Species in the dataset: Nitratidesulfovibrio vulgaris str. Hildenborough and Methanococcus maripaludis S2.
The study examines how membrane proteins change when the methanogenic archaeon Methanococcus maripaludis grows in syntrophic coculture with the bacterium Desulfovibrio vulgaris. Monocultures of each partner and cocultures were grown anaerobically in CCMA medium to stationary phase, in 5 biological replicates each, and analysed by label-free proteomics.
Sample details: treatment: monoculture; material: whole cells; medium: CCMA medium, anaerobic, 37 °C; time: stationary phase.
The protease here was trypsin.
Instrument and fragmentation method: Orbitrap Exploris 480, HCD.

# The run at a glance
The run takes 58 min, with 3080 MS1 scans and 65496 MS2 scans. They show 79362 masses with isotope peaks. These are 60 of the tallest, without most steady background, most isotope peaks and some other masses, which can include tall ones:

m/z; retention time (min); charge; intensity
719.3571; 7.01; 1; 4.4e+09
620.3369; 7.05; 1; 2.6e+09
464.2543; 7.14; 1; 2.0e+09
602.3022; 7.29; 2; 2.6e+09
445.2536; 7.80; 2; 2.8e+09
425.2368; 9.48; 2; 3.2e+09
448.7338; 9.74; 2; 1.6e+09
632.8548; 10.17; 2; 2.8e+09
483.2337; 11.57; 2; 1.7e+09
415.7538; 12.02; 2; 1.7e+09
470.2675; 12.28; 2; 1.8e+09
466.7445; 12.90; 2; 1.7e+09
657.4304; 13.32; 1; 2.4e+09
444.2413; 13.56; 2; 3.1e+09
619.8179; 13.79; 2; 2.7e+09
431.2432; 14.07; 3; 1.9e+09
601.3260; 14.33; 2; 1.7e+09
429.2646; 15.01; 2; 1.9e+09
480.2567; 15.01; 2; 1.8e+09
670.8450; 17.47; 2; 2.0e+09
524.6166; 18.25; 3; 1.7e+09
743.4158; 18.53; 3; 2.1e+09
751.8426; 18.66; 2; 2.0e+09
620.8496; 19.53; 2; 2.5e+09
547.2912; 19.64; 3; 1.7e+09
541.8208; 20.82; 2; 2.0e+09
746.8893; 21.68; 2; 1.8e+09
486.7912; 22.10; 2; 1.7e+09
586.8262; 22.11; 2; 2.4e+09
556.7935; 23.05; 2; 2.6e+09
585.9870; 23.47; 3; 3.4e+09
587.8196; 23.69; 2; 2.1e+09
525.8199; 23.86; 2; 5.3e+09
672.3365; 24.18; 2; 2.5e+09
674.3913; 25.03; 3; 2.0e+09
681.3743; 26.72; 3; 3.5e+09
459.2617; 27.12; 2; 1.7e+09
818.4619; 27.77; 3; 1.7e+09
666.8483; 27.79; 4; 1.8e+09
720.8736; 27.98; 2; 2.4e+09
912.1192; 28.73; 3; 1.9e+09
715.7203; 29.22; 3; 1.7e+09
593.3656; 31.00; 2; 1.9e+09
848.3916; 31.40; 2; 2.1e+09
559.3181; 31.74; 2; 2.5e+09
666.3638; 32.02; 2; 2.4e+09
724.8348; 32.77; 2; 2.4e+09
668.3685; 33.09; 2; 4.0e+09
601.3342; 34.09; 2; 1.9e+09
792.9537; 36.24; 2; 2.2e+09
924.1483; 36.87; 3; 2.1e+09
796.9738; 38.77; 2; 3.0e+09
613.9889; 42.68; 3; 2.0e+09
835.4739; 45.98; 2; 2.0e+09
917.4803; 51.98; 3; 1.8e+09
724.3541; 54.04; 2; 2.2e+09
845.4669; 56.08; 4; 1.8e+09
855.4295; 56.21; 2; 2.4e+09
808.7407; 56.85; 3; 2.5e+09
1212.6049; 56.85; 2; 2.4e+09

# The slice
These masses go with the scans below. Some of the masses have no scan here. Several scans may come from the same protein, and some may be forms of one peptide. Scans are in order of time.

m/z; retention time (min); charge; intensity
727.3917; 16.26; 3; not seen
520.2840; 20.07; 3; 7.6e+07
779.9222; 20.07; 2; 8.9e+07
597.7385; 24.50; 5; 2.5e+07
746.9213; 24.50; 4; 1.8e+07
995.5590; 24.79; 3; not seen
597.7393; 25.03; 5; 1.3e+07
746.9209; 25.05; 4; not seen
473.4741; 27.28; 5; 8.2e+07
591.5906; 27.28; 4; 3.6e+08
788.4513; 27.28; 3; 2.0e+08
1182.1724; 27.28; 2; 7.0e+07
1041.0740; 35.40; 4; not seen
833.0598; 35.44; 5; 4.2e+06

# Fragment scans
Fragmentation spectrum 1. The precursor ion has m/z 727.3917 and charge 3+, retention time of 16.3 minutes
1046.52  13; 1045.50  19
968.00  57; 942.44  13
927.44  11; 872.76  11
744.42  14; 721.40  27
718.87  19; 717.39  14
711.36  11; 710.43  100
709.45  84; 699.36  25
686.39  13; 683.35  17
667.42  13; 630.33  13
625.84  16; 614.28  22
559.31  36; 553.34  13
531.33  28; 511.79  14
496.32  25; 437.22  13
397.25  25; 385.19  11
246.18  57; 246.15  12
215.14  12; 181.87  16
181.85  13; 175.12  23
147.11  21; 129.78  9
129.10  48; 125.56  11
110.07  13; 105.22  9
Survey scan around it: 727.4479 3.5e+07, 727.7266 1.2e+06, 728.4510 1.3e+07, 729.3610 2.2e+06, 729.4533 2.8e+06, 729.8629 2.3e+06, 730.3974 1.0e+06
Peak labels: 147.11 y1 | 246.18 y2 | 559.31 y5 | 744.42 y7 | 1045.50 y10 | 630.33 y12++ | 437.22 b4 | 721.40 b7 | 511.79 b10++ | 625.84 b12++ | 683.35 b13++ | 718.87 b14++ | 968.00 b19++ | 129.10 y1-H2O | 215.14 a2 | 110.07 H immonium
Putative peptide: LEGHGKVSITLDDAGKPTDVK (near certain)

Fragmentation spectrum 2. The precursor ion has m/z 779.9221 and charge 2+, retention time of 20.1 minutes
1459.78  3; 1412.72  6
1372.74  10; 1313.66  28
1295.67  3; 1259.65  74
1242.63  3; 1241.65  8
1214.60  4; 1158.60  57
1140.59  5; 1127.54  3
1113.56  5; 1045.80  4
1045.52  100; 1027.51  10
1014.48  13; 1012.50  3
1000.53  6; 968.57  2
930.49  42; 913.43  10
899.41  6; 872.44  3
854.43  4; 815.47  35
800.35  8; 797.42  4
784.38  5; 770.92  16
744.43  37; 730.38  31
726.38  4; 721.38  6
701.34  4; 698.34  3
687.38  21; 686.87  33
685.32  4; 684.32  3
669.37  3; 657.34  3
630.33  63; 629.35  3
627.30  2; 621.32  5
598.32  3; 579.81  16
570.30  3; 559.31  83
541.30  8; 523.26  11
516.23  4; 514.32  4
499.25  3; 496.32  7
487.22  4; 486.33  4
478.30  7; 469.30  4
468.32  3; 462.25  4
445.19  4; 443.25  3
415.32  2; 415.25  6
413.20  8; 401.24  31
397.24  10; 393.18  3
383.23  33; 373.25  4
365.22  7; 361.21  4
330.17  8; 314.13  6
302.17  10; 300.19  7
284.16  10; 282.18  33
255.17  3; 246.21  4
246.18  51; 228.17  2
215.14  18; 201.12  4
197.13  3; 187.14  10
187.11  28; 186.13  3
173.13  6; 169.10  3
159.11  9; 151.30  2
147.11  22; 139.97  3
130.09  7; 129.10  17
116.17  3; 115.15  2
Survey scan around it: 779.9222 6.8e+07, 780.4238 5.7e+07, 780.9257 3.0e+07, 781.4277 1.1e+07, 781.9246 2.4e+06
Against scan 1, the neutral mass is about 621.32 Da lighter. Recurring here: that scan's y1, y2, y5, y7, y10 and y12++. Shifted by that mass, divided by the ion's charge: that scan's b19++ to 657.34 (b13++ here).
Peak labels: 147.11 y1 | 246.18 y2 | 361.21 y3 | 462.25 y4 | 559.31 y5 | 744.43 y7 | 815.47 y8 | 930.49 y9 | 1045.52 y10 | 523.26 y10++ | 1158.60 y11 | 579.81 y11++ | 1259.65 y12 | 630.33 y12++ | 1372.74 y13 | 686.87 y13++ | 1459.78 y14 | 730.38 y14++ | 187.11 b2 | 300.19 b3 | 401.24 b4 | 514.32 b5 | 629.35 b6 | 872.44 b9 | 1000.53 b10 | 1313.66 b13 | 657.34 b13++ | 1412.72 b14 | 129.10 y1-H2O | 130.09 y1-NH3 | 228.17 y2-H2O | 541.30 y5-H2O | 1027.51 y10-H2O | 1140.59 y11-H2O | 1241.65 y12-H2O | 1242.63 y12-NH3 | 621.32 y12-H2O++ | 721.38 y14-H2O++ | 169.10 b2-H2O | 282.18 b3-H2O | 383.23 b4-H2O | 496.32 b5-H2O | 854.43 b9-H2O | 159.11 a2 | 373.25 a4 | 486.33 a5 | 770.92 p-H2O++ | 173.13 int SI-CO | 186.13 int GK | 187.14 int IT-CO | 197.13 int IT-H2O | 201.12 int SI | 215.14 int IT | 284.16 int SIT-H2O | 302.17 int SIT | 314.13 int PTD | 330.17 int TLD | 413.20 int PTDV | 415.25 int SITL | 443.25 int ITLD | 445.19 int TLDD
Putative peptide: VSITLDDAGKPTDVK (near certain)

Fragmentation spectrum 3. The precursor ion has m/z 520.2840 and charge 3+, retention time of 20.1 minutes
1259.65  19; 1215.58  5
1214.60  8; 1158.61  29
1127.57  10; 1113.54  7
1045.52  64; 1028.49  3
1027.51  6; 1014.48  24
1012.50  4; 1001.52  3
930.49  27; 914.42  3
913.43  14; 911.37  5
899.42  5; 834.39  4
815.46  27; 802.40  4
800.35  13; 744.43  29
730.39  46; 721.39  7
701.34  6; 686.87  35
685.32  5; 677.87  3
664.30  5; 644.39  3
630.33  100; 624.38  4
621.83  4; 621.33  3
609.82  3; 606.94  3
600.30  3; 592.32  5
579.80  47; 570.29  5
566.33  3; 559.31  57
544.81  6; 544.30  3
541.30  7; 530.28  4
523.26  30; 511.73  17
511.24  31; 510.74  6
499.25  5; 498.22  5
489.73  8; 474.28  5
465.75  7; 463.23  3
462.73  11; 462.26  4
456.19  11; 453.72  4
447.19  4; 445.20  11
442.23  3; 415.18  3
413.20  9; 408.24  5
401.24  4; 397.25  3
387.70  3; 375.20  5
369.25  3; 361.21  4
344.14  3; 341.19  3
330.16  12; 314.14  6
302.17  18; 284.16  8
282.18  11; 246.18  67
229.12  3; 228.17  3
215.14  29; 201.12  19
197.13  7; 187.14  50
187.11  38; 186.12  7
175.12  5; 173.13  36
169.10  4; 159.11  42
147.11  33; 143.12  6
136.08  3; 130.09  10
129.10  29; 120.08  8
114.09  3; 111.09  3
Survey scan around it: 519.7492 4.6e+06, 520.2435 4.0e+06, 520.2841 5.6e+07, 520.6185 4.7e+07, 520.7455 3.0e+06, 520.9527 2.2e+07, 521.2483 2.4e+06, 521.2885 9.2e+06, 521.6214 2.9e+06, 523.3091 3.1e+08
Same neutral mass as scan 2, at another charge and at about the same time. Recurring here: scan 2's y10, y10++, y11, y11++, y12, y12++, y13++ and y14++.
Peak labels: 147.11 y1 | 246.18 y2 | 361.21 y3 | 462.26 y4 | 559.31 y5 | 744.43 y7 | 815.46 y8 | 408.24 y8++ | 930.49 y9 | 465.75 y9++ | 1045.52 y10 | 523.26 y10++ | 1158.61 y11 | 579.80 y11++ | 1259.65 y12 | 630.33 y12++ | 686.87 y13++ | 730.39 y14++ | 187.11 b2 | 401.24 b4 | 129.10 y1-H2O | 130.09 y1-NH3 | 228.17 y2-H2O | 541.30 y5-H2O | 1027.51 y10-H2O | 1028.49 y10-NH3 | 621.33 y12-H2O++ | 677.87 y13-H2O++ | 721.39 y14-H2O++ | 169.10 b2-H2O | 282.18 b3-H2O | 159.11 a2 | 173.13 int SI-CO | 186.12 int GK | 187.14 int IT-CO | 197.13 int IT-H2O | 201.12 int SI | 215.14 int IT | 229.12 int LD | 284.16 int SIT-H2O | 302.17 int SIT | 314.14 int PTD | 330.16 int TLD | 344.14 int LDD | 415.18 int LDDA | 445.20 int TLDD | 621.83 y12-H2O++ 13C
Putative peptide: VSITLDDAGKPTDVK (near certain)

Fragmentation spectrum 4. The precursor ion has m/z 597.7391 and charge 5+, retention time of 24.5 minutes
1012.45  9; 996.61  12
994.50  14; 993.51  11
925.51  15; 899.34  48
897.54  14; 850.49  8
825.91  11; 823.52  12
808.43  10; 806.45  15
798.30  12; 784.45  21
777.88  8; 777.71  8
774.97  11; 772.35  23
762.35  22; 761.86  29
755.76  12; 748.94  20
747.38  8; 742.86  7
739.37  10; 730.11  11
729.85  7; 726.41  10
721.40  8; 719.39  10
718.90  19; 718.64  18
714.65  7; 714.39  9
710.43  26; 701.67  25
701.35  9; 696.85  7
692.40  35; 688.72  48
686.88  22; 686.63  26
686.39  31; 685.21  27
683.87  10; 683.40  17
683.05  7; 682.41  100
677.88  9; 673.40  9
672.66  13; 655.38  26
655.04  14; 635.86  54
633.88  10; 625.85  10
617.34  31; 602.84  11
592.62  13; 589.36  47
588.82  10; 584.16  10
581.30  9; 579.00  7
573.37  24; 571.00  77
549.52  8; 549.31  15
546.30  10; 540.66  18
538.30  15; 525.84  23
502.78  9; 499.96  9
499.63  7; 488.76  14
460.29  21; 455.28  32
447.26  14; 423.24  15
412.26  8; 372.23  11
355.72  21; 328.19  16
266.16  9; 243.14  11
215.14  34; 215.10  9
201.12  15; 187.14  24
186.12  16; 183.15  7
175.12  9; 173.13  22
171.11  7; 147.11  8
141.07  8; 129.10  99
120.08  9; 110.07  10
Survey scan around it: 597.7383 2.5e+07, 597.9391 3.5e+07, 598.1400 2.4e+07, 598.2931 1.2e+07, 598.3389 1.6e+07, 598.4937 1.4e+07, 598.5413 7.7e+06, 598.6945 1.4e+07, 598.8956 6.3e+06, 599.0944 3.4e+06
Peak labels: 175.12 y1 | 460.29 y4 | 573.37 y5 | 710.43 y6 | 355.72 y6++ | 823.52 y7 | 412.26 y7++ | 525.84 y9++ | 633.88 y11++ | 682.41 y12++ | 455.28 y12+++ | 774.97 y14++ | 540.66 y15+++ | 579.00 y16+++ | 925.51 y17++ | 617.34 y17+++ | 655.04 y18+++ | 688.72 y19+++ | 726.41 y20+++ | 549.31 y26^5 | 243.14 b2 | 721.40 b7 | 808.43 b8 | 625.85 b12++ | 747.38 b15++ | 673.40 y12-H2O++ | 502.78 b10-H2O++ | 215.14 a2 | 372.23 int GKVS | 110.07 H immonium | 549.52 y26^5 13C | 655.38 y18+++ 13C
Putative peptide: LEGHGKVSITLDDAGKPTDVKLHITALR (near certain)

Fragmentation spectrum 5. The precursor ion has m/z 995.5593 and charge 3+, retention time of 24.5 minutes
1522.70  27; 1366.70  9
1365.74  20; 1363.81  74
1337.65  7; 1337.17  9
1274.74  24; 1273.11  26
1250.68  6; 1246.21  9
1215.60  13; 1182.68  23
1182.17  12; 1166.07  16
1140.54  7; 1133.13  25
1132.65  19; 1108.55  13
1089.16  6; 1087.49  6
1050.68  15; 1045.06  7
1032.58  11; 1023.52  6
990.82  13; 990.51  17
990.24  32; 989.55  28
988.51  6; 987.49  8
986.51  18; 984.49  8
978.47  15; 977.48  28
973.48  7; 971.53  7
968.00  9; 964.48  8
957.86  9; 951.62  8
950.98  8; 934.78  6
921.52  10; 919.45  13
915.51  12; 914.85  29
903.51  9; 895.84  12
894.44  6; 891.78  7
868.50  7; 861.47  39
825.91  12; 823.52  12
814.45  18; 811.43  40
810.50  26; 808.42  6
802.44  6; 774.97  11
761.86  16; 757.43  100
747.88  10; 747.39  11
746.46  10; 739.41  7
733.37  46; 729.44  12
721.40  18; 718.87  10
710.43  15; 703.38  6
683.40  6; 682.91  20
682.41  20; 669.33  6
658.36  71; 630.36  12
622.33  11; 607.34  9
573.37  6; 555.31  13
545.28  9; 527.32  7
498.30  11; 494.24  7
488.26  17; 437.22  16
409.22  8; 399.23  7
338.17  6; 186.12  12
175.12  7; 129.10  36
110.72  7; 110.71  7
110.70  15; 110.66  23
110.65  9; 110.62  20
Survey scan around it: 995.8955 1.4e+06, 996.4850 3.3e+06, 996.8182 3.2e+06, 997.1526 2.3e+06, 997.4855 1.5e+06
Same neutral mass as scan 4, in a different charge state and at about the same time. The peaks in common include that scan's b8, b15++, y1, y5, y6, y7, y12++ and y14++.
Peak labels: 175.12 y1 | 573.37 y5 | 710.43 y6 | 823.52 y7 | 951.62 y8 | 1050.68 y9 | 1363.81 y12 | 682.41 y12++ | 746.46 y13++ | 774.97 y14++ | 810.50 y15++ | 1032.58 y19++ | 1132.65 y21++ | 1182.17 y22++ | 1246.21 y23++ | 1274.74 y24++ | 895.84 y25+++ | 914.85 y26+++ | 957.86 y27+++ | 437.22 b4 | 494.24 b5 | 622.33 b6 | 721.40 b7 | 808.42 b8 | 921.52 b9 | 1250.68 b12 | 718.87 b14++ | 747.39 b15++ | 811.43 b16++ | 968.00 b19++ | 703.38 b7-H2O | 903.51 b9-H2O | 802.44 b16-H2O++ | 409.22 a4 | 989.55 p-H2O+++ | 682.91 y12++ 13C | 1182.68 y22++ 13C
Putative peptide: LEGHGKVSITLDDAGKPTDVKLHITALR (near certain)

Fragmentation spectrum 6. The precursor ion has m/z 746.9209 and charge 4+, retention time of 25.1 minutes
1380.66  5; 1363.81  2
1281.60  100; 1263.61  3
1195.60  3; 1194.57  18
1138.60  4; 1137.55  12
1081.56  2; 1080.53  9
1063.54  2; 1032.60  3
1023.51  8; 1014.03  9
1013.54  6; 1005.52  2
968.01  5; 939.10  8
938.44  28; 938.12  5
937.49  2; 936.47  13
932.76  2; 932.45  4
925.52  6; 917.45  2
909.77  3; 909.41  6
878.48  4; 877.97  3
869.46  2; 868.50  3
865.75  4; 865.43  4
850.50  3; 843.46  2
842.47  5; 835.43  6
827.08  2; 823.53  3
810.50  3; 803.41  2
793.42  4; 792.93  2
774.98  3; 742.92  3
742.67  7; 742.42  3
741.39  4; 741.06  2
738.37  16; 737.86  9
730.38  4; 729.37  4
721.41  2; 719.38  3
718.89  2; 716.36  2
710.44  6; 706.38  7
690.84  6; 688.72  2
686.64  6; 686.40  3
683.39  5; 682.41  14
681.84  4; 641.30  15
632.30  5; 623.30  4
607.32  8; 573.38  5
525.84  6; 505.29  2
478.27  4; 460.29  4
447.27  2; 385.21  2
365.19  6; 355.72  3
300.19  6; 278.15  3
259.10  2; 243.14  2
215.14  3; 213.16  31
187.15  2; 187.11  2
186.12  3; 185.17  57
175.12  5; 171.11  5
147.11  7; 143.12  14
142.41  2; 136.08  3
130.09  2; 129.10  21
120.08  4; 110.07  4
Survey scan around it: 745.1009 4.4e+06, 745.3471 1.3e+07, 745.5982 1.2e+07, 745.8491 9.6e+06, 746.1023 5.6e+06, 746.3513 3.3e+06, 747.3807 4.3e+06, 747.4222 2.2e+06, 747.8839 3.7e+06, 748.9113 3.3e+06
The same neutral mass as scan 5, at another charge. Recurring here: that scan's y5, y6, y7, y12, y12++, y14++, y15++ and y19++.
Peak labels: 175.12 y1 | 460.29 y4 | 573.38 y5 | 710.44 y6 | 355.72 y6++ | 823.53 y7 | 525.84 y9++ | 1363.81 y12 | 682.41 y12++ | 774.98 y14++ | 810.50 y15++ | 925.52 y17++ | 1032.60 y19++ | 688.72 y19+++ | 243.14 b2 | 721.41 b7 | 718.89 b14++ | 607.32 b18+++ | 968.01 b19++ | 1081.56 b21++ | 842.47 b24+++ | 738.37 b15-H2O++ | 215.14 a2 | 742.42 p-H2O++++ | 742.67 p-NH3++++ | 110.07 H immonium | 742.92 p-NH3++++ 13C
Putative peptide: LEGHGKVSITLDDAGKPTDVKLHITALR (very likely)
Probably mixed in: IVSGGGSTEVELSMK (2+, m/z 747.38): 147.11 y1 | 213.16 b2 | 278.15 y2 | 300.19 b3 | 365.19 y3 | 478.27 y4 | 706.38 y6 | 835.43 y7 | 936.47 y8 | 1023.51 y9 | 1080.53 y10 | 1137.55 y11 | 1194.57 y12

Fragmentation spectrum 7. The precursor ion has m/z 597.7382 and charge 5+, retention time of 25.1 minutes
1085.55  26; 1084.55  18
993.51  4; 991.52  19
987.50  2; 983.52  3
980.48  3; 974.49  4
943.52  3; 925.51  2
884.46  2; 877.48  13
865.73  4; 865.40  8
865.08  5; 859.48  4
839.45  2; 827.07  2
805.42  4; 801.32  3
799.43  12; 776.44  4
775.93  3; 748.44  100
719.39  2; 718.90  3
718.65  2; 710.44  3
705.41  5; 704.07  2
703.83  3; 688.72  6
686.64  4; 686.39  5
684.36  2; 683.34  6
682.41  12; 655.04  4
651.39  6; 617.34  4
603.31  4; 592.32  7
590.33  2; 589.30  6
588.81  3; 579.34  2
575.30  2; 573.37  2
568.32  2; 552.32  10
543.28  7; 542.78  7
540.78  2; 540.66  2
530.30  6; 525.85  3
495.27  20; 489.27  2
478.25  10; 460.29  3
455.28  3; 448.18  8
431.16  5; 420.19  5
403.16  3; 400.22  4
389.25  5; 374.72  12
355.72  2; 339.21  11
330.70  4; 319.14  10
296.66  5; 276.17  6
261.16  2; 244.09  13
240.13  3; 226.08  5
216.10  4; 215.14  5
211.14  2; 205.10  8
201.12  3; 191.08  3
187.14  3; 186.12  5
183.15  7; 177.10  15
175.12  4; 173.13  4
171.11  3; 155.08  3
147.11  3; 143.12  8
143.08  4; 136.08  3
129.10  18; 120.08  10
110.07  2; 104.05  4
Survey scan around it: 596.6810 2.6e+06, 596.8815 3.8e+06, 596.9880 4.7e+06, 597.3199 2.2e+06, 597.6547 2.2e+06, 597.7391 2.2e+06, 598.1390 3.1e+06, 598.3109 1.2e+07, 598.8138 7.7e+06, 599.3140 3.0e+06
The same neutral mass as scan 6, in a different charge state and at about the same time. Shared peaks include that scan's y4, y5, y6, y6++, y9++, y12++, y17++ and y19+++.
Peak labels: 175.12 y1 | 460.29 y4 | 573.37 y5 | 710.44 y6 | 355.72 y6++ | 525.85 y9++ | 682.41 y12++ | 455.28 y12+++ | 540.66 y15+++ | 925.51 y17++ | 617.34 y17+++ | 655.04 y18+++ | 688.72 y19+++ | 568.32 b11++ | 683.34 b13++ | 859.48 y16-NH3++ | 215.14 a2 | 110.07 H immonium
Putative peptide: LEGHGKVSITLDDAGKPTDVKLHITALR (very likely)
Probably mixed in: GFNEPVYITR (2+, m/z 598.31): 205.10 b2 | 276.17 y2 | 319.14 b3 | 389.25 y3 | 448.18 b4 | 552.32 y4 | 651.39 y5 | 748.44 y6 | 877.48 y7 | 991.52 y8

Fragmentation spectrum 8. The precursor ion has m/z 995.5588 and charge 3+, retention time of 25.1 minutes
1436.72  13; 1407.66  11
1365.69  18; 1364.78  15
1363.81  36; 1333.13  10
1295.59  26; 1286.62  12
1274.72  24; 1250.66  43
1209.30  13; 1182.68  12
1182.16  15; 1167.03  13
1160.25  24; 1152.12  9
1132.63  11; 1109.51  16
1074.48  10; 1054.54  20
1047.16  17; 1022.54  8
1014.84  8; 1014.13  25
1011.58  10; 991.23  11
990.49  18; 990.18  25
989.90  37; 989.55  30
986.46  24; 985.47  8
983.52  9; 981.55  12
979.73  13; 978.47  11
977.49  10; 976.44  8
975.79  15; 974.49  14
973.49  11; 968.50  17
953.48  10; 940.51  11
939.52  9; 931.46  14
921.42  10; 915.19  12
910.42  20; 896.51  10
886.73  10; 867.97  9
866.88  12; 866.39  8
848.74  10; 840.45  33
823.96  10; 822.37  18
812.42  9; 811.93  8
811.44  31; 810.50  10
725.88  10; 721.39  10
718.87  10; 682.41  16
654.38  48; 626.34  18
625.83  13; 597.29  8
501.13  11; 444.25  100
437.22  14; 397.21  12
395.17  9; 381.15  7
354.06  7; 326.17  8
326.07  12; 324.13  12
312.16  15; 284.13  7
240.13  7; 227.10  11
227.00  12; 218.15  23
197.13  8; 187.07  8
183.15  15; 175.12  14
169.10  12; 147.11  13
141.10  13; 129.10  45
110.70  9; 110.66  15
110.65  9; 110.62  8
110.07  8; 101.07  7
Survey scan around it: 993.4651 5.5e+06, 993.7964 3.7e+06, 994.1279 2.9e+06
The same neutral mass as scan 6, at another charge and at about the same time. Shared peaks include that scan's b7, y1, y12 and y12++.
Peak labels: 175.12 y1 | 1363.81 y12 | 682.41 y12++ | 1132.63 y21++ | 1182.16 y22++ | 1274.72 y24++ | 437.22 b4 | 721.39 b7 | 1250.66 b12 | 625.83 b12++ | 1365.69 b13 | 1436.72 b14 | 718.87 b14++ | 811.44 b16++ | 989.55 p-H2O+++ | 989.90 p-NH3+++ | 324.13 int EGH | 444.25 int TDVK | 654.38 int PTDVKL | 110.07 H immonium | 626.34 b12++ 13C
Putative peptide: LEGHGKVSITLDDAGKPTDVKLHITALR (very likely)

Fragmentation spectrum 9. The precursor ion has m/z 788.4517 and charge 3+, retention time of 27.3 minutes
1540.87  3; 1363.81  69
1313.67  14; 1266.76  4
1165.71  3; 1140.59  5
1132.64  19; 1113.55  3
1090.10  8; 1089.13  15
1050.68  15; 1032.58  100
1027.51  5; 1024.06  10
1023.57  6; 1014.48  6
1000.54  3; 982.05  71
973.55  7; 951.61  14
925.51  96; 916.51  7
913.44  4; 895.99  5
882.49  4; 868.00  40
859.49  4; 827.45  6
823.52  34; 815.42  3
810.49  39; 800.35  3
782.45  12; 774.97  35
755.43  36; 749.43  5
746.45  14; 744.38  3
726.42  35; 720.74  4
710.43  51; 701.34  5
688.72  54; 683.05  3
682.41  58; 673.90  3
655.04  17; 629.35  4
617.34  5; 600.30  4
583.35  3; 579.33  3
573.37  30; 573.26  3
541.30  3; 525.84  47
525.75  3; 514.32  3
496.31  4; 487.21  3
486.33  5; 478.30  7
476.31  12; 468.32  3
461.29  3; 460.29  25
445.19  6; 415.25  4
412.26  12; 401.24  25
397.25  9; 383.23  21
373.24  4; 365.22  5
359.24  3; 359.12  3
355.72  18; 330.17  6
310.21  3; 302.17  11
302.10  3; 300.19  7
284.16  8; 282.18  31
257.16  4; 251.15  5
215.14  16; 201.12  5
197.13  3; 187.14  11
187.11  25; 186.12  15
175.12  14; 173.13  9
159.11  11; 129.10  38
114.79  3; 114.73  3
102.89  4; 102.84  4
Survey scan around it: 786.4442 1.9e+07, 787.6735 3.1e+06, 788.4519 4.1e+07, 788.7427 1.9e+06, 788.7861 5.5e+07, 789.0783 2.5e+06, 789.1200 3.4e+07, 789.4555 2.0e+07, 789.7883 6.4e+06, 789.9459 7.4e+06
Against scan 6, this peptide measures about 621.32 Da lighter. The peaks in common include scan 6's y9++, y12, y12++, y14++, y15++, y17++, y19++ and y19+++.
Peak labels: 175.12 y1 | 359.24 y3 | 460.29 y4 | 573.37 y5 | 710.43 y6 | 355.72 y6++ | 823.52 y7 | 412.26 y7++ | 951.61 y8 | 476.31 y8++ | 1050.68 y9 | 525.84 y9++ | 1165.71 y10 | 583.35 y10++ | 1266.76 y11 | 1363.81 y12 | 682.41 y12++ | 746.45 y13++ | 774.97 y14++ | 810.49 y15++ | 868.00 y16++ | 925.51 y17++ | 982.05 y18++ | 1032.58 y19++ | 688.72 y19+++ | 1089.13 y20++ | 726.42 y20+++ | 1132.64 y21++ | 755.43 y21+++ | 187.11 b2 | 300.19 b3 | 401.24 b4 | 514.32 b5 | 629.35 b6 | 744.38 b7 | 815.42 b8 | 1000.54 b10 | 1313.67 b13 | 827.45 b16++ | 895.99 b17++ | 673.90 y12-NH3++ | 859.49 y16-NH3++ | 916.51 y17-H2O++ | 973.55 y18-NH3++ | 1023.57 y19-H2O++ | 1024.06 y19-NH3++ | 282.18 b3-H2O | 383.23 b4-H2O | 496.31 b5-H2O | 159.11 a2 | 373.24 a4 | 486.33 a5 | 782.45 p-H2O+++ | 173.13 int SI-CO | 186.12 int GK | 187.14 int IT-CO | 197.13 int IT-H2O | 201.12 int SI | 215.14 int IT | 251.15 int LH | 257.16 int AGK | 284.16 int SIT-H2O | 302.10 int DDA | 302.17 int SIT | 330.17 int TLD | 359.12 int DDAG | 415.25 int SITL | 445.19 int TLDD | 541.30 int PTDVK
Putative peptide: VSITLDDAGKPTDVKLHITALR (near certain)

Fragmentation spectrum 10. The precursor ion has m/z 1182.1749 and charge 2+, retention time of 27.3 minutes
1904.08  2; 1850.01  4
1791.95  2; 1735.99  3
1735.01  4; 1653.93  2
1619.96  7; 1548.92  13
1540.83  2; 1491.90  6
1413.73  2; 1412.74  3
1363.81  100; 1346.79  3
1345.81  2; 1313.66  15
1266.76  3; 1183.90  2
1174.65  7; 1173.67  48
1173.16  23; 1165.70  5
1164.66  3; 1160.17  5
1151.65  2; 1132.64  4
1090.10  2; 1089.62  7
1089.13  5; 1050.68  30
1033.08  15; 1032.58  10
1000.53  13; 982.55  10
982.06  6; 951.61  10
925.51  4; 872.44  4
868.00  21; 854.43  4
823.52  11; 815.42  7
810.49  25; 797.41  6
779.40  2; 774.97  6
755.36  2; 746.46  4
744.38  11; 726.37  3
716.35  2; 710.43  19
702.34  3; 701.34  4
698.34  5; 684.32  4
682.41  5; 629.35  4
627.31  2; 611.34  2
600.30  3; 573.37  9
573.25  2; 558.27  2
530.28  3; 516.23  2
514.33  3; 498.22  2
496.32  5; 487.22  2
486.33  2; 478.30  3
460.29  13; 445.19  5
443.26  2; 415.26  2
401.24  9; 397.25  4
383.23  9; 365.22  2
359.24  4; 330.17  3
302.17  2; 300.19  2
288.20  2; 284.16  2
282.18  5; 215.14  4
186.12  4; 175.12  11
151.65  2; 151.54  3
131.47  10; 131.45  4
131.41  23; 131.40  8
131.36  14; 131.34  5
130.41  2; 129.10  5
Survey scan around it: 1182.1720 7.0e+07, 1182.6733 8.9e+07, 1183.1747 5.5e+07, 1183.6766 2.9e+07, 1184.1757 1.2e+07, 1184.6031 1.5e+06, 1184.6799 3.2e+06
Same neutral mass as scan 9, in a different charge state and at about the same time. Shared peaks include scan 9's y13++, y14++, y15++, y16++, y17++, y18++, y19++ and y21++.
Peak labels: 175.12 y1 | 288.20 y2 | 359.24 y3 | 460.29 y4 | 573.37 y5 | 710.43 y6 | 823.52 y7 | 951.61 y8 | 1050.68 y9 | 1266.76 y11 | 1363.81 y12 | 682.41 y12++ | 1491.90 y13 | 746.46 y13++ | 1548.92 y14 | 774.97 y14++ | 1619.96 y15 | 810.49 y15++ | 868.00 y16++ | 1850.01 y17 | 925.51 y17++ | 982.06 y18++ | 1032.58 y19++ | 1132.64 y21++ | 300.19 b3 | 401.24 b4 | 514.33 b5 | 629.35 b6 | 744.38 b7 | 815.42 b8 | 872.44 b9 | 1000.53 b10 | 1313.66 b13 | 1412.74 b14 | 1540.83 b15 | 1345.81 y12-H2O | 1346.79 y12-NH3 | 282.18 b3-H2O | 383.23 b4-H2O | 496.32 b5-H2O | 611.34 b6-H2O | 726.37 b7-H2O | 797.41 b8-H2O | 854.43 b9-H2O | 486.33 a5 | 1173.16 p-H2O++ | 1173.67 p-NH3++ | 186.12 int GK | 215.14 int IT | 284.16 int SIT-H2O | 302.17 int SIT | 330.17 int TLD | 415.26 int SITL | 445.19 int TLDD | 1033.08 y19++ 13C
Putative peptide: VSITLDDAGKPTDVKLHITALR (near certain)

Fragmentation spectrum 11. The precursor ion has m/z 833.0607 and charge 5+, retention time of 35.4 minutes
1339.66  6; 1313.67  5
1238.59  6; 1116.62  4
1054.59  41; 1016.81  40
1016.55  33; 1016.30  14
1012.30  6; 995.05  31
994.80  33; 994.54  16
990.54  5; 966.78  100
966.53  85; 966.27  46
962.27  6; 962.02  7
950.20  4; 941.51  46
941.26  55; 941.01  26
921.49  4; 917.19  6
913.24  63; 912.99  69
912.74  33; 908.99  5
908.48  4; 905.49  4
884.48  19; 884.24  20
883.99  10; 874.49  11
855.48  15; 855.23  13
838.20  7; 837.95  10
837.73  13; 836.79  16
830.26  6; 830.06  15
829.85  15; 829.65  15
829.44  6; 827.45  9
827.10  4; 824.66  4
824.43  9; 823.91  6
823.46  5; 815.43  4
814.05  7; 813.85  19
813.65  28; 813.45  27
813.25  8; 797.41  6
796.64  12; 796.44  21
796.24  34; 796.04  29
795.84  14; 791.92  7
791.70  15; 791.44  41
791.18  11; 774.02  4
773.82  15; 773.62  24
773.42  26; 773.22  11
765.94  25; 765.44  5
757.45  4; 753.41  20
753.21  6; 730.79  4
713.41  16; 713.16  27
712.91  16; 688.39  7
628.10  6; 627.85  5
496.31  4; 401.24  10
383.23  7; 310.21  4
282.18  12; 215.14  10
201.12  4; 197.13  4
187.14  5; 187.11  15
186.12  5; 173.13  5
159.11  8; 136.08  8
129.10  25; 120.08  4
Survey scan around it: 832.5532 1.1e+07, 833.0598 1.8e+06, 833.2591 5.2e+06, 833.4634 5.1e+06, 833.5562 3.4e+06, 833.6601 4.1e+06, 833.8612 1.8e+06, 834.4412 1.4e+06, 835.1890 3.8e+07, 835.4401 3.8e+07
Against scan 10, the neutral mass is about 1797.93 Da heavier. Recurring here: that scan's b4, b8 and b13.
Peak labels: 186.12 y3++ | 797.41 y7 | 908.99 y16++ | 753.41 y20+++ | 836.79 y22+++ | 874.49 y23+++ | 917.19 y24+++ | 950.20 y25+++ | 1054.59 y28+++ | 773.22 y35^5 | 795.84 y36^5 | 813.25 y37^5 | 187.11 b2 | 401.24 b4 | 815.43 b8 | 1313.67 b13 | 827.45 b16++ | 282.18 b3-H2O | 383.23 b4-H2O | 496.31 b5-H2O | 994.54 b19-NH3++ | 159.11 a2 | 829.44 p-H2O^5 | 829.65 p-NH3^5 | 120.08 F immonium | 773.42 y35^5 13C | 773.62 y35^5 13C2 | 773.82 y35^5 13C3 | 796.04 y36^5 13C | 796.24 y36^5 13C2 | 796.44 y36^5 13C3 | 813.45 y37^5 13C | 813.65 y37^5 13C2 | 813.85 y37^5 13C3 | 829.85 p-NH3^5 13C | 830.06 p-NH3^5 13C2 | 830.26 p-NH3^5 13C3 | 995.05 b19-NH3++ 13C
Putative peptide: VSITLDDAGKPTDVKLHITALRGFEQFVVGRPAEEVPR (very likely)

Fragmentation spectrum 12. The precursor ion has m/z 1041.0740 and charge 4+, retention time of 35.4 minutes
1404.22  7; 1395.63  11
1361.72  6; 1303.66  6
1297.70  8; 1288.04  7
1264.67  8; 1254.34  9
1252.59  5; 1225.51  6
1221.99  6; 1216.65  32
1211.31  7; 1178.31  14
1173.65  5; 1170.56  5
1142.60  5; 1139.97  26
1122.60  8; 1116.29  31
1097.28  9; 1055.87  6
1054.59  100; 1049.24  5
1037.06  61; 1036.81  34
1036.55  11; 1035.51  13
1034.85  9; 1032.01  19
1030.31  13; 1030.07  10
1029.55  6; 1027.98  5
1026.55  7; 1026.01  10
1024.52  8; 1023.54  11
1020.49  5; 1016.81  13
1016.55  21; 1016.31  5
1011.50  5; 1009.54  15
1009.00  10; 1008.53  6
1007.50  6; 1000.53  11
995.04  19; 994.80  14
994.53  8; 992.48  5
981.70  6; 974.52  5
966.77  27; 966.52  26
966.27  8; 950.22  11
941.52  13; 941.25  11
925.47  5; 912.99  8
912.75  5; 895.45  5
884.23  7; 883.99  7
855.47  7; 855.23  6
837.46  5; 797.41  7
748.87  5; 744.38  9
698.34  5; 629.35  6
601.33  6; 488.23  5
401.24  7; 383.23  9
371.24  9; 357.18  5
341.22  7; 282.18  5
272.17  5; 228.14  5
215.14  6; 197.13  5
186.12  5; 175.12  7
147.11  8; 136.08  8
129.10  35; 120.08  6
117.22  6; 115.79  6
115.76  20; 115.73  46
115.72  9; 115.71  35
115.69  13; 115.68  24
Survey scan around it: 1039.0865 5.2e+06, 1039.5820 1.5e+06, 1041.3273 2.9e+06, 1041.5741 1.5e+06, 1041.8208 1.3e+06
Same neutral mass as scan 11, at another charge and at about the same time. Recurring here: that scan's b4, y3++, y7, y25+++ and y28+++.
Peak labels: 175.12 y1 | 272.17 y2 | 371.24 y3 | 186.12 y3++ | 797.41 y7 | 950.22 y25+++ | 1054.59 y28+++ | 1097.28 y29+++ | 1116.29 y30+++ | 1139.97 y31+++ | 1216.65 y33+++ | 1254.34 y34+++ | 1288.04 y35+++ | 966.27 y35++++ | 1016.31 y37++++ | 401.24 b4 | 629.35 b6 | 744.38 b7 | 1000.53 b10 | 1178.31 b33+++ | 282.18 b3-H2O | 383.23 b4-H2O | 994.53 b19-NH3++ | 1029.55 b20-H2O++ | 1030.07 b20-NH3++ | 1036.55 p-H2O++++ | 1036.81 p-NH3++++ | 120.08 F immonium | 966.52 y35++++ 13C | 966.77 y35++++ 13C2 | 1037.06 p-NH3++++ 13C
Putative peptide: VSITLDDAGKPTDVKLHITALRGFEQFVVGRPAEEVPR (very likely)

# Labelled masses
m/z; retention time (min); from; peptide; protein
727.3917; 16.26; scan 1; LEGHGKVSITLDDAGKPTDVK; vhuA
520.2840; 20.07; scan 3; VSITLDDAGKPTDVK; vhuA
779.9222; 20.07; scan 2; VSITLDDAGKPTDVK; vhuA
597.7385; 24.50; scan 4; LEGHGKVSITLDDAGKPTDVKLHITALR; vhuA
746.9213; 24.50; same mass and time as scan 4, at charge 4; LEGHGKVSITLDDAGKPTDVKLHITALR; vhuA
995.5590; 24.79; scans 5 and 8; LEGHGKVSITLDDAGKPTDVKLHITALR; vhuA
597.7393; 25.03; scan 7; LEGHGKVSITLDDAGKPTDVKLHITALR; vhuA
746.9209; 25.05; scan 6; LEGHGKVSITLDDAGKPTDVKLHITALR; vhuA
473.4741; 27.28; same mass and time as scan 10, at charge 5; VSITLDDAGKPTDVKLHITALR; vhuA
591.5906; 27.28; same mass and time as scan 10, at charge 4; VSITLDDAGKPTDVKLHITALR; vhuA
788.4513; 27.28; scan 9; VSITLDDAGKPTDVKLHITALR; vhuA
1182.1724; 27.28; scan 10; VSITLDDAGKPTDVKLHITALR; vhuA
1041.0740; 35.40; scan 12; VSITLDDAGKPTDVKLHITALRGFEQFVVGRPAEEVPR; vhuA
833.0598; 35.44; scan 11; VSITLDDAGKPTDVKLHITALRGFEQFVVGRPAEEVPR; vhuA

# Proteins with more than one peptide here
- Scans 1, 2, 3, 4, 5, 6, 7, 8, 9, 10, 11 and 12: 5 peptides of F420-non-reducing hydrogenase subunit alpha (vhuA, Q6LWL5). These scans cover residues 12-55 of its 418 residues.